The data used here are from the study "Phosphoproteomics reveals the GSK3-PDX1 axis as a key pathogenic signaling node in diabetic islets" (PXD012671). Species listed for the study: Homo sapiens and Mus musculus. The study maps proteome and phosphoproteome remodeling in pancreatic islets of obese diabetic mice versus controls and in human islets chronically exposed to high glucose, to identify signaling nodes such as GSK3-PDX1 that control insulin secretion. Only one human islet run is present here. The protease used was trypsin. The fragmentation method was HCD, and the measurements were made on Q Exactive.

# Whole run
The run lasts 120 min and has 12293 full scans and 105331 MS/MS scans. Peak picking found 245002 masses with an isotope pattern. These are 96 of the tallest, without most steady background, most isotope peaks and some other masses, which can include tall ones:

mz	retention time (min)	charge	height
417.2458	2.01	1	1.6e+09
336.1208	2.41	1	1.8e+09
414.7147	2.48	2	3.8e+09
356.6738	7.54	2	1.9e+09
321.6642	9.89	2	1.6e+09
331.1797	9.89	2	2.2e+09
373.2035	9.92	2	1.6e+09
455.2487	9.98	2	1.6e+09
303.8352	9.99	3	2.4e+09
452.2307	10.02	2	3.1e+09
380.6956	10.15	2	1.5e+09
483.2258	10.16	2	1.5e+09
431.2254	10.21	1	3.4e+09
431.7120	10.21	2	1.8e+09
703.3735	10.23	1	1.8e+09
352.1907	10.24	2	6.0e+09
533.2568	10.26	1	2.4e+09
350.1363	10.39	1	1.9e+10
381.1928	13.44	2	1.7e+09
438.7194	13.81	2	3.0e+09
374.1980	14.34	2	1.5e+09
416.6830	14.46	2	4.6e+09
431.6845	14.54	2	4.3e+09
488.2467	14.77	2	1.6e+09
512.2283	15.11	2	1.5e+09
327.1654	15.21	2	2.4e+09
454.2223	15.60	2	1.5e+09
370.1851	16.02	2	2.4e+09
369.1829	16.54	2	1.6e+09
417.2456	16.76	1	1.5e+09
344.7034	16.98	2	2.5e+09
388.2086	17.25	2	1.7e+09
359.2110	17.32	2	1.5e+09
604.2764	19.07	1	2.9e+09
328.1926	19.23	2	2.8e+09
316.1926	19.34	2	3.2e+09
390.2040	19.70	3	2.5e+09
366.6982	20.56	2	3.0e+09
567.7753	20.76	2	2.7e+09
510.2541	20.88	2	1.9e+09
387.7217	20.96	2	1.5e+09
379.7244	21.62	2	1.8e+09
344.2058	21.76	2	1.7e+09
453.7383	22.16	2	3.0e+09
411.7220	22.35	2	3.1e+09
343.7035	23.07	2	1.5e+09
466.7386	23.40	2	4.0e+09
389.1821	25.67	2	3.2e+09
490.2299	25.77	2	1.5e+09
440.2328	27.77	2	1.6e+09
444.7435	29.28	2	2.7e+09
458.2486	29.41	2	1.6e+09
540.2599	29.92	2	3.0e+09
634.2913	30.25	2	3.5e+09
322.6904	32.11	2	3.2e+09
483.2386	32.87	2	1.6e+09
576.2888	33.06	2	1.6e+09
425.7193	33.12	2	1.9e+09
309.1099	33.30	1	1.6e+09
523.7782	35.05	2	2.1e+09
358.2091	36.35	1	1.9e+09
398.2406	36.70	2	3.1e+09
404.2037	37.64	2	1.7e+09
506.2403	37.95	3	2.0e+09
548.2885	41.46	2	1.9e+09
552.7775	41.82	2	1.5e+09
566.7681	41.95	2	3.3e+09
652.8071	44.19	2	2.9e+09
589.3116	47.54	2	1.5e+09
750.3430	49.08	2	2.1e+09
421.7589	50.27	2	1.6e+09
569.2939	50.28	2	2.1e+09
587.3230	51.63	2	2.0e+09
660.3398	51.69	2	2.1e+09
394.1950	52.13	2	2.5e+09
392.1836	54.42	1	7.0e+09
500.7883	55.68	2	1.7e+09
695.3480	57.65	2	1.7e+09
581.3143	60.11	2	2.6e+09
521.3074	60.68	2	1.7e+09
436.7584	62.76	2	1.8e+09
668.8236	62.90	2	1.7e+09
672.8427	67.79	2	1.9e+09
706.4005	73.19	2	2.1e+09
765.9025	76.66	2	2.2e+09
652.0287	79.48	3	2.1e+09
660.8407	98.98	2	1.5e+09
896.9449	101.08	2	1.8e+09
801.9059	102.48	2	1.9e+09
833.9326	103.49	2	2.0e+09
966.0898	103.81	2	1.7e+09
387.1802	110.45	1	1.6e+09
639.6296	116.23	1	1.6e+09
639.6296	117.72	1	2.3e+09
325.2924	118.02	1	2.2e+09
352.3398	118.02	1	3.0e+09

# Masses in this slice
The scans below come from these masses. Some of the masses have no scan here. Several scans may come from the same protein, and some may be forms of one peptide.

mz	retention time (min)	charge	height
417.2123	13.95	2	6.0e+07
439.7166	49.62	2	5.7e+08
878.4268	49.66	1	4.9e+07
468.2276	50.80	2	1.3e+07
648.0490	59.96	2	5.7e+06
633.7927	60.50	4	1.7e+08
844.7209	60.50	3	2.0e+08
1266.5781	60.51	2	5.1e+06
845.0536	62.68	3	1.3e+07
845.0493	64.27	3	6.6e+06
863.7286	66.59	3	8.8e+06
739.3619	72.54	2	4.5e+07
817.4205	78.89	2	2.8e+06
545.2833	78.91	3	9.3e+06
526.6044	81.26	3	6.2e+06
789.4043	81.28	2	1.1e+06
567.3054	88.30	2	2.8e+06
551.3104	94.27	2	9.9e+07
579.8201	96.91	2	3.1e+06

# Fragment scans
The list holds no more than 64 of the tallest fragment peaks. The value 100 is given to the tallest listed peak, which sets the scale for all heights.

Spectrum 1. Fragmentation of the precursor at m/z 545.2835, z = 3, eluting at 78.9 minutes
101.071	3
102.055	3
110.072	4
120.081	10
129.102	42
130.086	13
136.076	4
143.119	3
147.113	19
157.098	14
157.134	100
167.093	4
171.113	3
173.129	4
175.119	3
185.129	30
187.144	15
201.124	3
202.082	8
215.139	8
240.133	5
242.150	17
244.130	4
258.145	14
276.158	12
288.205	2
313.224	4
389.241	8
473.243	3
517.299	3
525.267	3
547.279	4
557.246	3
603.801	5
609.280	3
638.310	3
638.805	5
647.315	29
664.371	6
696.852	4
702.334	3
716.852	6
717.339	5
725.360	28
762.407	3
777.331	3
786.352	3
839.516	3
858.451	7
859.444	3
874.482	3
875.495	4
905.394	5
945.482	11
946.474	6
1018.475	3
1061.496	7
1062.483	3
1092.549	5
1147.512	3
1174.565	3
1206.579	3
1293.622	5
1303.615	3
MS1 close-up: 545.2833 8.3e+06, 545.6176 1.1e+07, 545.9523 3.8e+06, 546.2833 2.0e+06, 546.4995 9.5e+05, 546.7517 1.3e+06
Match: ALGVSNFSH(cam)FQIEK
Assignment confidence: highly likely
Source protein: Aldo-keto reductase family 1 member B10 (AKR1B10, O60218)
What each peak is: 157.134 is a(2), 129.102 is y(1)-H2O, 185.129 is b(2), 647.315 is y(10)²⁺, 725.360 is y(12)²⁺, 147.113 is y(1), 242.150 is b(3), 258.145 is y(2)-H2O, 157.098 is int(GV), 130.086 is y(1)-NH3, 276.158 is y(2), 945.482 is y(7), 120.081 is imm. F, 202.082 is int(SN), 389.241 is y(3), 858.451 is y(6), 664.371 is y(5), 716.852 is y(12)-NH3²⁺, 603.801 is y(9)²⁺, 638.805 is y(10)-NH3²⁺, 1293.622 is y(10), 1092.549 is y(8), 696.852 is y(11)²⁺, 110.072 is imm. H, 244.130 is int(GVS), 102.055 is imm. E, 101.071 is imm. Q, 171.113 is int(LG), 525.267 is b(6)-NH3, 473.243 is y(7)²⁺, 517.299 is y(4), 143.119 is int(LG-CO), 557.246 is int(SH(cam)FQ), 638.310 is y(10)-H2O²⁺, 1206.579 is y(9)

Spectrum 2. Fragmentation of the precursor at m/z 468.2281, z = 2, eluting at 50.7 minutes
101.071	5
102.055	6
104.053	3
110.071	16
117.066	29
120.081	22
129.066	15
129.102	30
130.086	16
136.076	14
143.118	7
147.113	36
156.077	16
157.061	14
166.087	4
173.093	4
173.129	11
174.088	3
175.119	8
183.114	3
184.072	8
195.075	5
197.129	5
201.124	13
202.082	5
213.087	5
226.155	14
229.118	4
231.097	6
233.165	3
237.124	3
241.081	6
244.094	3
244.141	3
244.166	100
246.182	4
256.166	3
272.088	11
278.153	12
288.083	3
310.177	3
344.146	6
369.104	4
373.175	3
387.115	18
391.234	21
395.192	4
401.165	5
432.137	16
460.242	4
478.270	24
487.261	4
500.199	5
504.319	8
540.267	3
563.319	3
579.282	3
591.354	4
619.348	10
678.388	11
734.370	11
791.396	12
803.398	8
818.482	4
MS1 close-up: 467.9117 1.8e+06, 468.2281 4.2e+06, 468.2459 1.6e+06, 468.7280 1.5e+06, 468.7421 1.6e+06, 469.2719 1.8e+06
Match: (cam)-SGDDLFPK
Assignment confidence: highly likely
Source protein: Aldo-keto reductase family 1 member B10 (AKR1B10, O60218)
What each peak is: 244.166 is y(2), 147.113 is y(1), 129.102 is y(1)-H2O, 117.066 is a(1), 120.081 is imm. F, 391.234 is y(3), 130.086 is y(1)-NH3, 432.137 is b(4), 226.155 is y(2)-H2O, 201.124 is int(DL-CO), 791.396 is y(7), 734.370 is y(6), 619.348 is y(5), 504.319 is y(4), 184.072 is b(2)-H2O, 344.146 is int(DDL), 202.082 is b(2), 401.165 is int(GDDL), 229.118 is int(DL), 174.088 is a(2), 310.177 is y(5)²⁺, 288.083 is int(GDD)

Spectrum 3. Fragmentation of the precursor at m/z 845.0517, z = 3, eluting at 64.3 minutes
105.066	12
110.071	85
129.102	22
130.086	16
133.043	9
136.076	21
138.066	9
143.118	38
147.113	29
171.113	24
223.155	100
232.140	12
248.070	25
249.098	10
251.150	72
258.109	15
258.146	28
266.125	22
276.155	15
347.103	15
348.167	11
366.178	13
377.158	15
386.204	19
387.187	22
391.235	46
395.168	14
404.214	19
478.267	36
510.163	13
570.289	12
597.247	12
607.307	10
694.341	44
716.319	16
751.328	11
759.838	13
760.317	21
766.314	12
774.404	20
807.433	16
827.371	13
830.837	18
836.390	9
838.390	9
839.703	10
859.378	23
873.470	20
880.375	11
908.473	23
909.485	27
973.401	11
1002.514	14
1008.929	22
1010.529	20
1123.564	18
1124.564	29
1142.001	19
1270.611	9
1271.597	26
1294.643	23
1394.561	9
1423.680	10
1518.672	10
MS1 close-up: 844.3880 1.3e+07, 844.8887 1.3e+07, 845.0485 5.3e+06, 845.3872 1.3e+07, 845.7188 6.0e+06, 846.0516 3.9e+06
Match: HIDC(cam)AYVYQN(deam)EHEVGEAIQEK
Assignment confidence: more likely than not
Next best: HIDC(cam)AYVYQ(deam)NEHEVGEAIQEK (less likely)
Positional isomers that this scan does not fully resolve.
Source protein: Aldo-keto reductase family 1 member B10 (AKR1B10, O60218)
What each peak is, taking the likeliest candidate: 223.155 is a(2), 110.071 is imm. H, 251.150 is b(2), 147.113 is y(1), 258.146 is y(2)-H2O, 859.378 is b(7), 1008.929 is b(17)²⁺, 387.187 is y(3)-NH3, 129.102 is y(1)-H2O, 136.076 is imm. Y, 760.317 is b(6), 774.404 is y(7), 873.470 is y(8), 404.214 is y(3), 386.204 is y(3)-H2O, 1142.001 is y(19)²⁺, 830.837 is b(13)²⁺, 130.086 is y(1)-NH3, 347.103 is int(DC(cam)A), 276.155 is y(2), 258.109 is int(QE), 1002.514 is y(9), 366.178 is b(3), 510.163 is int(DC(cam)AY), 570.289 is y(10)²⁺, 766.314 is b(12)²⁺, 597.247 is b(5), 880.375 is b(14)²⁺, 348.167 is b(3)-H2O, 973.401 is b(16)²⁺, 133.043 is imm. C(cam), 1394.561 is b(11)

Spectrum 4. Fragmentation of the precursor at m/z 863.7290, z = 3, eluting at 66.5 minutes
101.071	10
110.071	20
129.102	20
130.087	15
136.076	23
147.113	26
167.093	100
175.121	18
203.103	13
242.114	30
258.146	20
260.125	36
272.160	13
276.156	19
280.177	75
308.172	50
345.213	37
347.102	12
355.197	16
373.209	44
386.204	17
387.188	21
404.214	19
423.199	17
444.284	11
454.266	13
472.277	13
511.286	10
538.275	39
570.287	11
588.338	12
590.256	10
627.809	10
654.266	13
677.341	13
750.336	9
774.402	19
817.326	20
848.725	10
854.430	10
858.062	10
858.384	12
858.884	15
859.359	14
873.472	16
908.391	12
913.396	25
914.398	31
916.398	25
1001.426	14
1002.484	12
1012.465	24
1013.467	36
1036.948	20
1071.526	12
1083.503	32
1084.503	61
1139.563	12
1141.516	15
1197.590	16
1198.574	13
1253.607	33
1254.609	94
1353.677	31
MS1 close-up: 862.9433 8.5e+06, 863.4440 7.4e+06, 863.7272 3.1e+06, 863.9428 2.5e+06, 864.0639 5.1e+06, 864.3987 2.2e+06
Match: H(cam)IDC(cam)AYVYQNEHEVGEAIQEK
Assignment confidence: about even
Next best: (cam)-HIDC(cam)AYVYQNEHEVGEAIQEK (less likely)
Positional isomers that this scan does not fully resolve.
Source protein: Aldo-keto reductase family 1 member B10 (AKR1B10, O60218), if the peptide is right
What each peak is, taking the likeliest candidate: 167.093 is a(1), 280.177 is a(2), 308.172 is b(2), 147.113 is y(1), 916.398 is b(7), 136.076 is imm. Y, 387.188 is y(3)-NH3, 110.071 is imm. H, 817.326 is b(6), 1036.948 is b(17)²⁺, 258.146 is y(2)-H2O, 129.102 is y(1)-H2O, 276.156 is y(2), 774.402 is y(7), 404.214 is y(3), 386.204 is y(3)-H2O, 423.199 is b(3), 873.472 is y(8), 1141.516 is y(19)²⁺, 130.087 is y(1)-NH3, 1001.426 is b(16)²⁺, 654.266 is b(5), 347.102 is int(DC(cam)A), 908.391 is b(14)²⁺, 588.338 is y(5), 1139.563 is y(10), 570.287 is y(10)²⁺, 858.062 is prec-NH3³⁺, 101.071 is imm. Q

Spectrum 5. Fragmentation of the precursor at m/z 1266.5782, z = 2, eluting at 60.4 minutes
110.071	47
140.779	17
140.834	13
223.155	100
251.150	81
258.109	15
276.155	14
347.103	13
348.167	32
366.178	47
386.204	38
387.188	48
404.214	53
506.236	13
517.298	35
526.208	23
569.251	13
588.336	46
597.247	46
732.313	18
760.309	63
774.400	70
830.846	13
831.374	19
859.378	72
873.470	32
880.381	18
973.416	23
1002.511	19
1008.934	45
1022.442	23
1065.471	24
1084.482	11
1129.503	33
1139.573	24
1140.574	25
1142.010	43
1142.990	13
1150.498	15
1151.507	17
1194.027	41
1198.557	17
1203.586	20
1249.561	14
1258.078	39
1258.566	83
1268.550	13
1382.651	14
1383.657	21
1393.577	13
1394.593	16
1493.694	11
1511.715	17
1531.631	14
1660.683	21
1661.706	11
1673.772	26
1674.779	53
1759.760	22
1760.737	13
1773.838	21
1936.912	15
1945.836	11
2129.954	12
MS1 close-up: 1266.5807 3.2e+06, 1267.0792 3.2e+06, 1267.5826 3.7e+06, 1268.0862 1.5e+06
Match: HIDC(cam)AYVYQNEHEVGEAIQEK
Assignment confidence: almost certain
Source protein: Aldo-keto reductase family 1 member B10 (AKR1B10, O60218)
What each peak is: 223.155 is a(2), 251.150 is b(2), 859.378 is b(7), 774.400 is y(7), 760.309 is b(6), 404.214 is y(3), 1674.779 is y(14) iso1, 387.188 is y(3)-NH3, 110.071 is imm. H, 366.178 is b(3), 588.336 is y(5), 597.247 is b(5), 386.204 is y(3)-H2O, 517.298 is y(4), 873.470 is y(8), 348.167 is b(3)-H2O, 1673.772 is y(14), 1140.574 is y(10) iso1, 1139.573 is y(10), 526.208 is b(4), 1022.442 is b(8), 1383.657 is y(12) iso1, 1002.511 is y(9), 732.313 is a(6), 1151.507 is b(9) iso1, 258.109 is int(QE), 1150.498 is b(9), 276.155 is y(2), 1382.651 is y(12), 569.251 is a(5), 1393.577 is b(11), 347.103 is int(DC(cam)A), 1493.694 is y(13)-NH3

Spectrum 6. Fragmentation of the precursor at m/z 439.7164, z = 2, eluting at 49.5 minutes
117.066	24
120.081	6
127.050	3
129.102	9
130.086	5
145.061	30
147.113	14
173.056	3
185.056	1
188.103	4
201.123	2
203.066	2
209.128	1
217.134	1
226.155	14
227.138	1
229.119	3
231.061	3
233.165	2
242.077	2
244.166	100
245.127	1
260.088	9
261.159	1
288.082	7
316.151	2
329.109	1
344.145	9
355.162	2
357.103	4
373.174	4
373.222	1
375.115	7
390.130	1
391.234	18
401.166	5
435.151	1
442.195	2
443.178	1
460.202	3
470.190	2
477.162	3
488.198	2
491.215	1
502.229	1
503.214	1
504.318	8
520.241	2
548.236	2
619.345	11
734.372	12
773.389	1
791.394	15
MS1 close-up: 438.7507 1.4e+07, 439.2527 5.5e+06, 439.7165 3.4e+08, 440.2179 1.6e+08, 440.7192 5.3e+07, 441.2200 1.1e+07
Relative to scan 2, the neutral mass is about 57.02 Da lighter. Shared peaks include scan 2's y(1), y(2), y(3), y(4), y(5), y(6) and y(7). Moved by the same mass: scan 2's b(2) to 145.061, b(4) to 375.115.
Match: SGDDLFPK
Assignment confidence: almost certain
Source protein: Aldo-keto reductase family 1 member B10 (AKR1B10, O60218)
What each peak is: 244.166 is y(2), 145.061 is b(2), 117.066 is a(2), 391.234 is y(3), 791.394 is y(7), 226.155 is y(2)-H2O, 147.113 is y(1), 734.372 is y(6), 619.345 is y(5), 344.145 is int(DDL), 129.102 is y(1)-H2O, 260.088 is b(3), 504.318 is y(4), 375.115 is b(4), 288.082 is int(GDD), 120.081 is imm. F, 130.086 is y(1)-NH3, 401.166 is int(GDDL), 357.103 is b(4)-H2O, 229.119 is int(DL), 460.202 is a(5), 231.061 is int(DD), 173.056 is int(GD), 127.050 is b(2)-H2O, 201.123 is int(DL-CO), 470.190 is b(5)-H2O, 233.165 is int(LF-CO), 488.198 is b(5), 242.077 is b(3)-H2O, 203.066 is int(DD-CO), 217.134 is int(FP-CO), 491.215 is int(DDLF), 245.127 is int(FP), 227.138 is y(2)-NH3, 373.222 is y(3)-H2O, 773.389 is y(7)-H2O, 261.159 is int(LF)

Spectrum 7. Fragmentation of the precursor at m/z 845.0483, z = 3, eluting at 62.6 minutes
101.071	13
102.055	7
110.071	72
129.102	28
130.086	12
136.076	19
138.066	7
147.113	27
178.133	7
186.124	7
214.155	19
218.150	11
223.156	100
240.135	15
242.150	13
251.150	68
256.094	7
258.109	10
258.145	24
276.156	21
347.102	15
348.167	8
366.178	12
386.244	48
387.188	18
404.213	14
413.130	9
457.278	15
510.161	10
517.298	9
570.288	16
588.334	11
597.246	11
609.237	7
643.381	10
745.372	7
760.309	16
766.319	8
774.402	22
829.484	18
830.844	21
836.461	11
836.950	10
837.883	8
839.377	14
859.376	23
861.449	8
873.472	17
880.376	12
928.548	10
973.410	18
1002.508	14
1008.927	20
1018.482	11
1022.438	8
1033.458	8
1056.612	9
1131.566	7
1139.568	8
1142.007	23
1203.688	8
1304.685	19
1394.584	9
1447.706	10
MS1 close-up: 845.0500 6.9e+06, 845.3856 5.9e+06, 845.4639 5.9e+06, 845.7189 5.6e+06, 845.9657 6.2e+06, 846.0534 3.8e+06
Against scan 5, the neutral mass is about 0.98 Da heavier. Shared peaks include that scan's y(2), y(3), y(4), y(5), y(7), y(8), y(9) and y(10). Moved by the same mass: that scan's b(11) to 1394.584.
Match: HIDC(cam)AYVYQN(deam)EHEVGEAIQEK
Assignment confidence: more likely than not
Next best: HIDC(cam)AYVYQ(deam)NEHEVGEAIQEK (less likely)
Positional isomers that this scan does not fully resolve.
Source protein: Aldo-keto reductase family 1 member B10 (AKR1B10, O60218)
What each peak is, taking the likeliest candidate: 223.156 is a(2), 110.071 is imm. H, 251.150 is b(2), 129.102 is y(1)-H2O, 147.113 is y(1), 258.145 is y(2)-H2O, 1142.007 is y(19)²⁺, 859.376 is b(7), 774.402 is y(7), 830.844 is b(13)²⁺, 276.156 is y(2), 1008.927 is b(17)²⁺, 214.155 is int(IQ-CO), 136.076 is imm. Y, 387.188 is y(3)-NH3, 973.410 is b(16)²⁺, 873.472 is y(8), 570.288 is y(10)²⁺, 760.309 is b(6), 347.102 is int(DC(cam)A), 839.377 is prec-NH3³⁺, 404.213 is y(3), 1002.508 is y(9), 242.150 is int(IQ), 101.071 is imm. Q, 366.178 is b(3), 130.086 is y(1)-NH3, 880.376 is b(14)²⁺, 597.246 is b(5), 588.334 is y(5), 258.109 is int(QE), 1394.584 is b(11), 517.298 is y(4), 1139.568 is y(10), 766.319 is b(12)²⁺, 837.883 is y(14)²⁺, 348.167 is b(3)-H2O, 1022.438 is b(8), 102.055 is imm. E

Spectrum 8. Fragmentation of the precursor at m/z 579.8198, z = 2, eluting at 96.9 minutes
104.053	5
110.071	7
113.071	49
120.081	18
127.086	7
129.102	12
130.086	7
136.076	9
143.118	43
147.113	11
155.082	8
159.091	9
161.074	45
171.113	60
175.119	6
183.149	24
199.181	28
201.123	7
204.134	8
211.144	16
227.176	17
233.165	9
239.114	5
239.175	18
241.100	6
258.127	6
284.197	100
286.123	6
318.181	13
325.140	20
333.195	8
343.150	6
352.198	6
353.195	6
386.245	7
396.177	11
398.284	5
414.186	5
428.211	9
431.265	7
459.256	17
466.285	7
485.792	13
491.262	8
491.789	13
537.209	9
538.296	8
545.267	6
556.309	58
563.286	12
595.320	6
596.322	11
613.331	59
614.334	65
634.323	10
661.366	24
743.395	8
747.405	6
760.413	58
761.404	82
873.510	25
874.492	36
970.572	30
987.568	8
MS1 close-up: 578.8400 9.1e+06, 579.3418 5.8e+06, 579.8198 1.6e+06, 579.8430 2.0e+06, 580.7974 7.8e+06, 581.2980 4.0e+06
Match: (cam)-MPIVGLGTWK
Assignment confidence: more likely than not
Source protein: Aldo-keto reductase family 1 member B10 (AKR1B10, O60218) (or a close relative), if the peptide is right
What each peak is: 161.074 is a(1), 970.572 is y(9), 873.510 is y(8), 661.366 is y(6), 485.792 is y(9)²⁺, 129.102 is y(1)-H2O, 147.113 is y(1), 159.091 is imm. W, 333.195 is y(2), 491.262 is y(4), 130.086 is y(1)-NH3, 258.127 is a(2), 286.123 is b(2), 104.053 is imm. M

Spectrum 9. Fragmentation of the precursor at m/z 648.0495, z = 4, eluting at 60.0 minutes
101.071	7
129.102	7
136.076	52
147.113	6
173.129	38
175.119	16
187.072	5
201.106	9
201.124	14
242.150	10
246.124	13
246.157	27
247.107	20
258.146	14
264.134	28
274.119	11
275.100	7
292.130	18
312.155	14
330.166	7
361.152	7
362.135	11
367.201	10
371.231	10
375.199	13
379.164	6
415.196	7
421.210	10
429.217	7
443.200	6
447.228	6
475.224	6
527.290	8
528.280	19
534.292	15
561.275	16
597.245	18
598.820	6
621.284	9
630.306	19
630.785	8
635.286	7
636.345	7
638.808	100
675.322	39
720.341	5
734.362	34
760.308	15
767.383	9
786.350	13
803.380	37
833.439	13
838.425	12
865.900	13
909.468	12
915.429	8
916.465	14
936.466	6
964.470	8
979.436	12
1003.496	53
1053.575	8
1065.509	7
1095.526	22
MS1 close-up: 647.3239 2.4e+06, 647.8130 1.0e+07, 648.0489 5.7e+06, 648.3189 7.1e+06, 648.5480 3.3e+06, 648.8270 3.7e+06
Match: HIDC(cam)AYVYQNEH(cam)EVGEAIQEK
Assignment confidence: less likely
Source protein: Aldo-keto reductase family 1 member B10 (AKR1B10, O60218), if the peptide is right
What each peak is: 136.076 is imm. Y, 597.245 is b(5), 760.308 is b(6), 258.146 is y(2)-H2O, 865.900 is y(14)²⁺, 915.429 is y(15)²⁺, 101.071 is imm. Q, 129.102 is y(1)-H2O, 147.113 is y(1), 720.341 is y(12)²⁺

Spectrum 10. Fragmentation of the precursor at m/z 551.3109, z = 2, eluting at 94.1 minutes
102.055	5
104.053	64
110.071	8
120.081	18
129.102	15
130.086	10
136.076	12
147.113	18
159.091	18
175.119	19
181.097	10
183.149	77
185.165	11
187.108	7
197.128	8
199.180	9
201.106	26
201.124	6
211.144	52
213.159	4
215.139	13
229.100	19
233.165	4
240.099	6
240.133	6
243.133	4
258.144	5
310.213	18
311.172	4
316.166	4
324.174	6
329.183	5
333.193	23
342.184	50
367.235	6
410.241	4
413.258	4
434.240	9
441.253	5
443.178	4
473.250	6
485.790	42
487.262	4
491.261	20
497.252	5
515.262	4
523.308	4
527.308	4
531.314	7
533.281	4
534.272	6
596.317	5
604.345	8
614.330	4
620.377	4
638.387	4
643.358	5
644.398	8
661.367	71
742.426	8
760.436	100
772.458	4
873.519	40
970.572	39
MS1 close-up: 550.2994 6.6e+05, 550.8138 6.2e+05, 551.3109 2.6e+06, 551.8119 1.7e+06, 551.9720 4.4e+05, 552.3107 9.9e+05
Match: MPIVGLGTWK
Assignment confidence: more likely than not
Next best: MPLVGLGTWK (less likely)
Leucine and isoleucine cannot be told apart here.
Source protein: Aldo-keto reductase family 1 member B10 (AKR1B10, O60218) (or a close relative)
What each peak is, taking the likeliest candidate: 760.436 is y(7), 183.149 is int(PI-CO), 661.367 is y(6), 104.053 is imm. M, 211.144 is int(PI), 342.184 is b(3), 485.790 is y(9)²⁺, 873.519 is y(8), 970.572 is y(9), 201.106 is a(2), 333.193 is y(2), 491.261 is y(4), 229.100 is b(2), 147.113 is y(1), 310.213 is int(PIV), 159.091 is imm. W, 129.102 is y(1)-H2O, 185.165 is int(IV-CO), 130.086 is y(1)-NH3, 434.240 is y(3), 742.426 is y(7)-H2O, 604.345 is y(5), 324.174 is b(3)-H2O, 473.250 is y(4)-H2O, 367.235 is int(PIVG), 329.183 is int(GLGT), 643.358 is y(6)-H2O, 441.253 is b(4), 213.159 is int(IV), 413.258 is a(4), 316.166 is y(2)-NH3

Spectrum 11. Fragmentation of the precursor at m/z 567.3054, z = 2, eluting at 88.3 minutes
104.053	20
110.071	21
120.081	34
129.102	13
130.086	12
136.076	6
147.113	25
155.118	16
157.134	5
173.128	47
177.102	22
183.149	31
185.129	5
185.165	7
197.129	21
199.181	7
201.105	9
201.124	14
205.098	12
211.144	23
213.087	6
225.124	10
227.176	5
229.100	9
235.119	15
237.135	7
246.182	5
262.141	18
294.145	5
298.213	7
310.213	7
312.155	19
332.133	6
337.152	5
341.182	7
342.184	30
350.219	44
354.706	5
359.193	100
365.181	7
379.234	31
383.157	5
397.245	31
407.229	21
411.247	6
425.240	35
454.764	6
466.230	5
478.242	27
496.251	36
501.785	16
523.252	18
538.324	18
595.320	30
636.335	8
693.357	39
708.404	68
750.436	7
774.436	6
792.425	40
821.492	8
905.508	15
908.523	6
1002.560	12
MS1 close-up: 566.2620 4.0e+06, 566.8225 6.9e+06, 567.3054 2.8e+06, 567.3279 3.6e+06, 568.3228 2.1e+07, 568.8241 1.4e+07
Match: MPIVGLGTW(diox)K
Assignment confidence: highly likely
Next best: MPLVGLGTW(diox)K (less likely)
Leucine and isoleucine cannot be told apart here.
Source protein: Aldo-keto reductase family 1 member B10 (AKR1B10, O60218) (or a close relative)
What each peak is, taking the likeliest candidate: 792.425 is y(7), 693.357 is y(6), 342.184 is b(3), 147.113 is y(1), 104.053 is imm. M, 523.252 is y(4), 501.785 is y(9)²⁺, 905.508 is y(8), 129.102 is y(1)-H2O, 1002.560 is y(9), 130.086 is y(1)-NH3, 229.100 is b(2), 201.105 is a(2), 636.335 is y(5), 310.213 is int(PIV), 365.181 is y(2), 466.230 is y(3)

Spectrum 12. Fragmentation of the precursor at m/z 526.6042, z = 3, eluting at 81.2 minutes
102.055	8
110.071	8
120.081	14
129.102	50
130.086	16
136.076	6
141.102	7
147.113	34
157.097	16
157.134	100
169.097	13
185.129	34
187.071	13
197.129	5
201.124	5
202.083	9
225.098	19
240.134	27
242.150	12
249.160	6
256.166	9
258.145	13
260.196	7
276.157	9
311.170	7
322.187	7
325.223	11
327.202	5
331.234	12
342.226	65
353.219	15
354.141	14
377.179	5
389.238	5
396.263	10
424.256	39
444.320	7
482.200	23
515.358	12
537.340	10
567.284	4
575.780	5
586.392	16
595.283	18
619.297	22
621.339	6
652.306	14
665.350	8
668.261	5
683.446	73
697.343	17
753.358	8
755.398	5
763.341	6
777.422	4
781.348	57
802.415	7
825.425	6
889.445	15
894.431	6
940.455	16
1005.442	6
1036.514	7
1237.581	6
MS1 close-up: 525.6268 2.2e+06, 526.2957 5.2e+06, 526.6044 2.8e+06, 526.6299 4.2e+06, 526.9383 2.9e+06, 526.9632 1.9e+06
Relative to scan 1, this peptide measures about 56.04 Da lighter. Shared peaks include scan 1's b(2), b(3), y(1), y(2) and y(3). Shifted by that mass, divided by the ion's charge: scan 1's y(6) to 802.415, y(7) to 889.445, y(8) to 1036.514, y(9)²⁺ to 575.780, y(10) to 1237.581.
Match: ALGVSNFSHFQ(deam)IEK
Assignment confidence: almost certain
Source protein: Aldo-keto reductase family 1 member B10 (AKR1B10, O60218)
What each peak is: 157.134 is a(2), 129.102 is y(1)-H2O, 147.113 is y(1), 185.129 is b(2), 619.297 is y(10)²⁺, 595.283 is b(11)²⁺, 697.343 is y(12)²⁺, 130.086 is y(1)-NH3, 889.445 is y(7), 120.081 is imm. F, 258.145 is y(2)-H2O, 242.150 is b(3), 276.157 is y(2), 110.071 is imm. H, 102.055 is imm. E, 665.350 is y(5), 802.415 is y(6), 1036.514 is y(8), 1237.581 is y(10), 389.238 is y(3), 575.780 is y(9)²⁺

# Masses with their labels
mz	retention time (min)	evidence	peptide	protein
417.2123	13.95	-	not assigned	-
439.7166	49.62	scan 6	SGDDLFPK	AKR1B10
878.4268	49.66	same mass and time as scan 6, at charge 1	SGDDLFPK	AKR1B10
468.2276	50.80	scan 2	(cam)-SGDDLFPK	AKR1B10
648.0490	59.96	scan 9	HIDC(cam)AYVYQNEH(cam)EVGEAIQEK (only a guess)	AKR1B10, if the peptide is right
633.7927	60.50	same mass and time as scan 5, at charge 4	HIDC(cam)AYVYQNEHEVGEAIQEK	AKR1B10
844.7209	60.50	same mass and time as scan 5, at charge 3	HIDC(cam)AYVYQNEHEVGEAIQEK	AKR1B10
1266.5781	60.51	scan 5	HIDC(cam)AYVYQNEHEVGEAIQEK	AKR1B10
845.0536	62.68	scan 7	HIDC(cam)AYVYQN(deam)EHEVGEAIQEK (site uncertain)	AKR1B10
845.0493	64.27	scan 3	HIDC(cam)AYVYQN(deam)EHEVGEAIQEK (site uncertain)	AKR1B10
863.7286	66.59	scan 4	H(cam)IDC(cam)AYVYQNEHEVGEAIQEK (uncertain)	AKR1B10, if the peptide is right
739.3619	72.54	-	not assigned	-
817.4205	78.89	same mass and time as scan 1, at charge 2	ALGVSNFSH(cam)FQIEK	AKR1B10
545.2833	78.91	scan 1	ALGVSNFSH(cam)FQIEK	AKR1B10
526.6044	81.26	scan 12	ALGVSNFSHFQ(deam)IEK	AKR1B10
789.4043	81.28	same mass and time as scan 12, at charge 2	ALGVSNFSHFQ(deam)IEK	AKR1B10
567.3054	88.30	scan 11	MPIVGLGTW(diox)K	AKR1B10 (or a close relative)
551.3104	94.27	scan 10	MPIVGLGTWK (I or L uncertain)	AKR1B10 (or a close relative)
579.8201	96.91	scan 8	(cam)-MPIVGLGTWK (uncertain)	AKR1B10 (or a close relative), if the peptide is right

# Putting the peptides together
- Scans 1, 2, 3, 5, 6, 7, 10, 11 and 12: 4 peptides of Aldo-keto reductase family 1 member B10 (AKR1B10, O60218). These scans cover residues 13-22, 42-62, 118-125 and 156-169 of its 316 residues. 1 of the peptides could also come from a close relative. Scans 4, 8 and 9 may belong here too.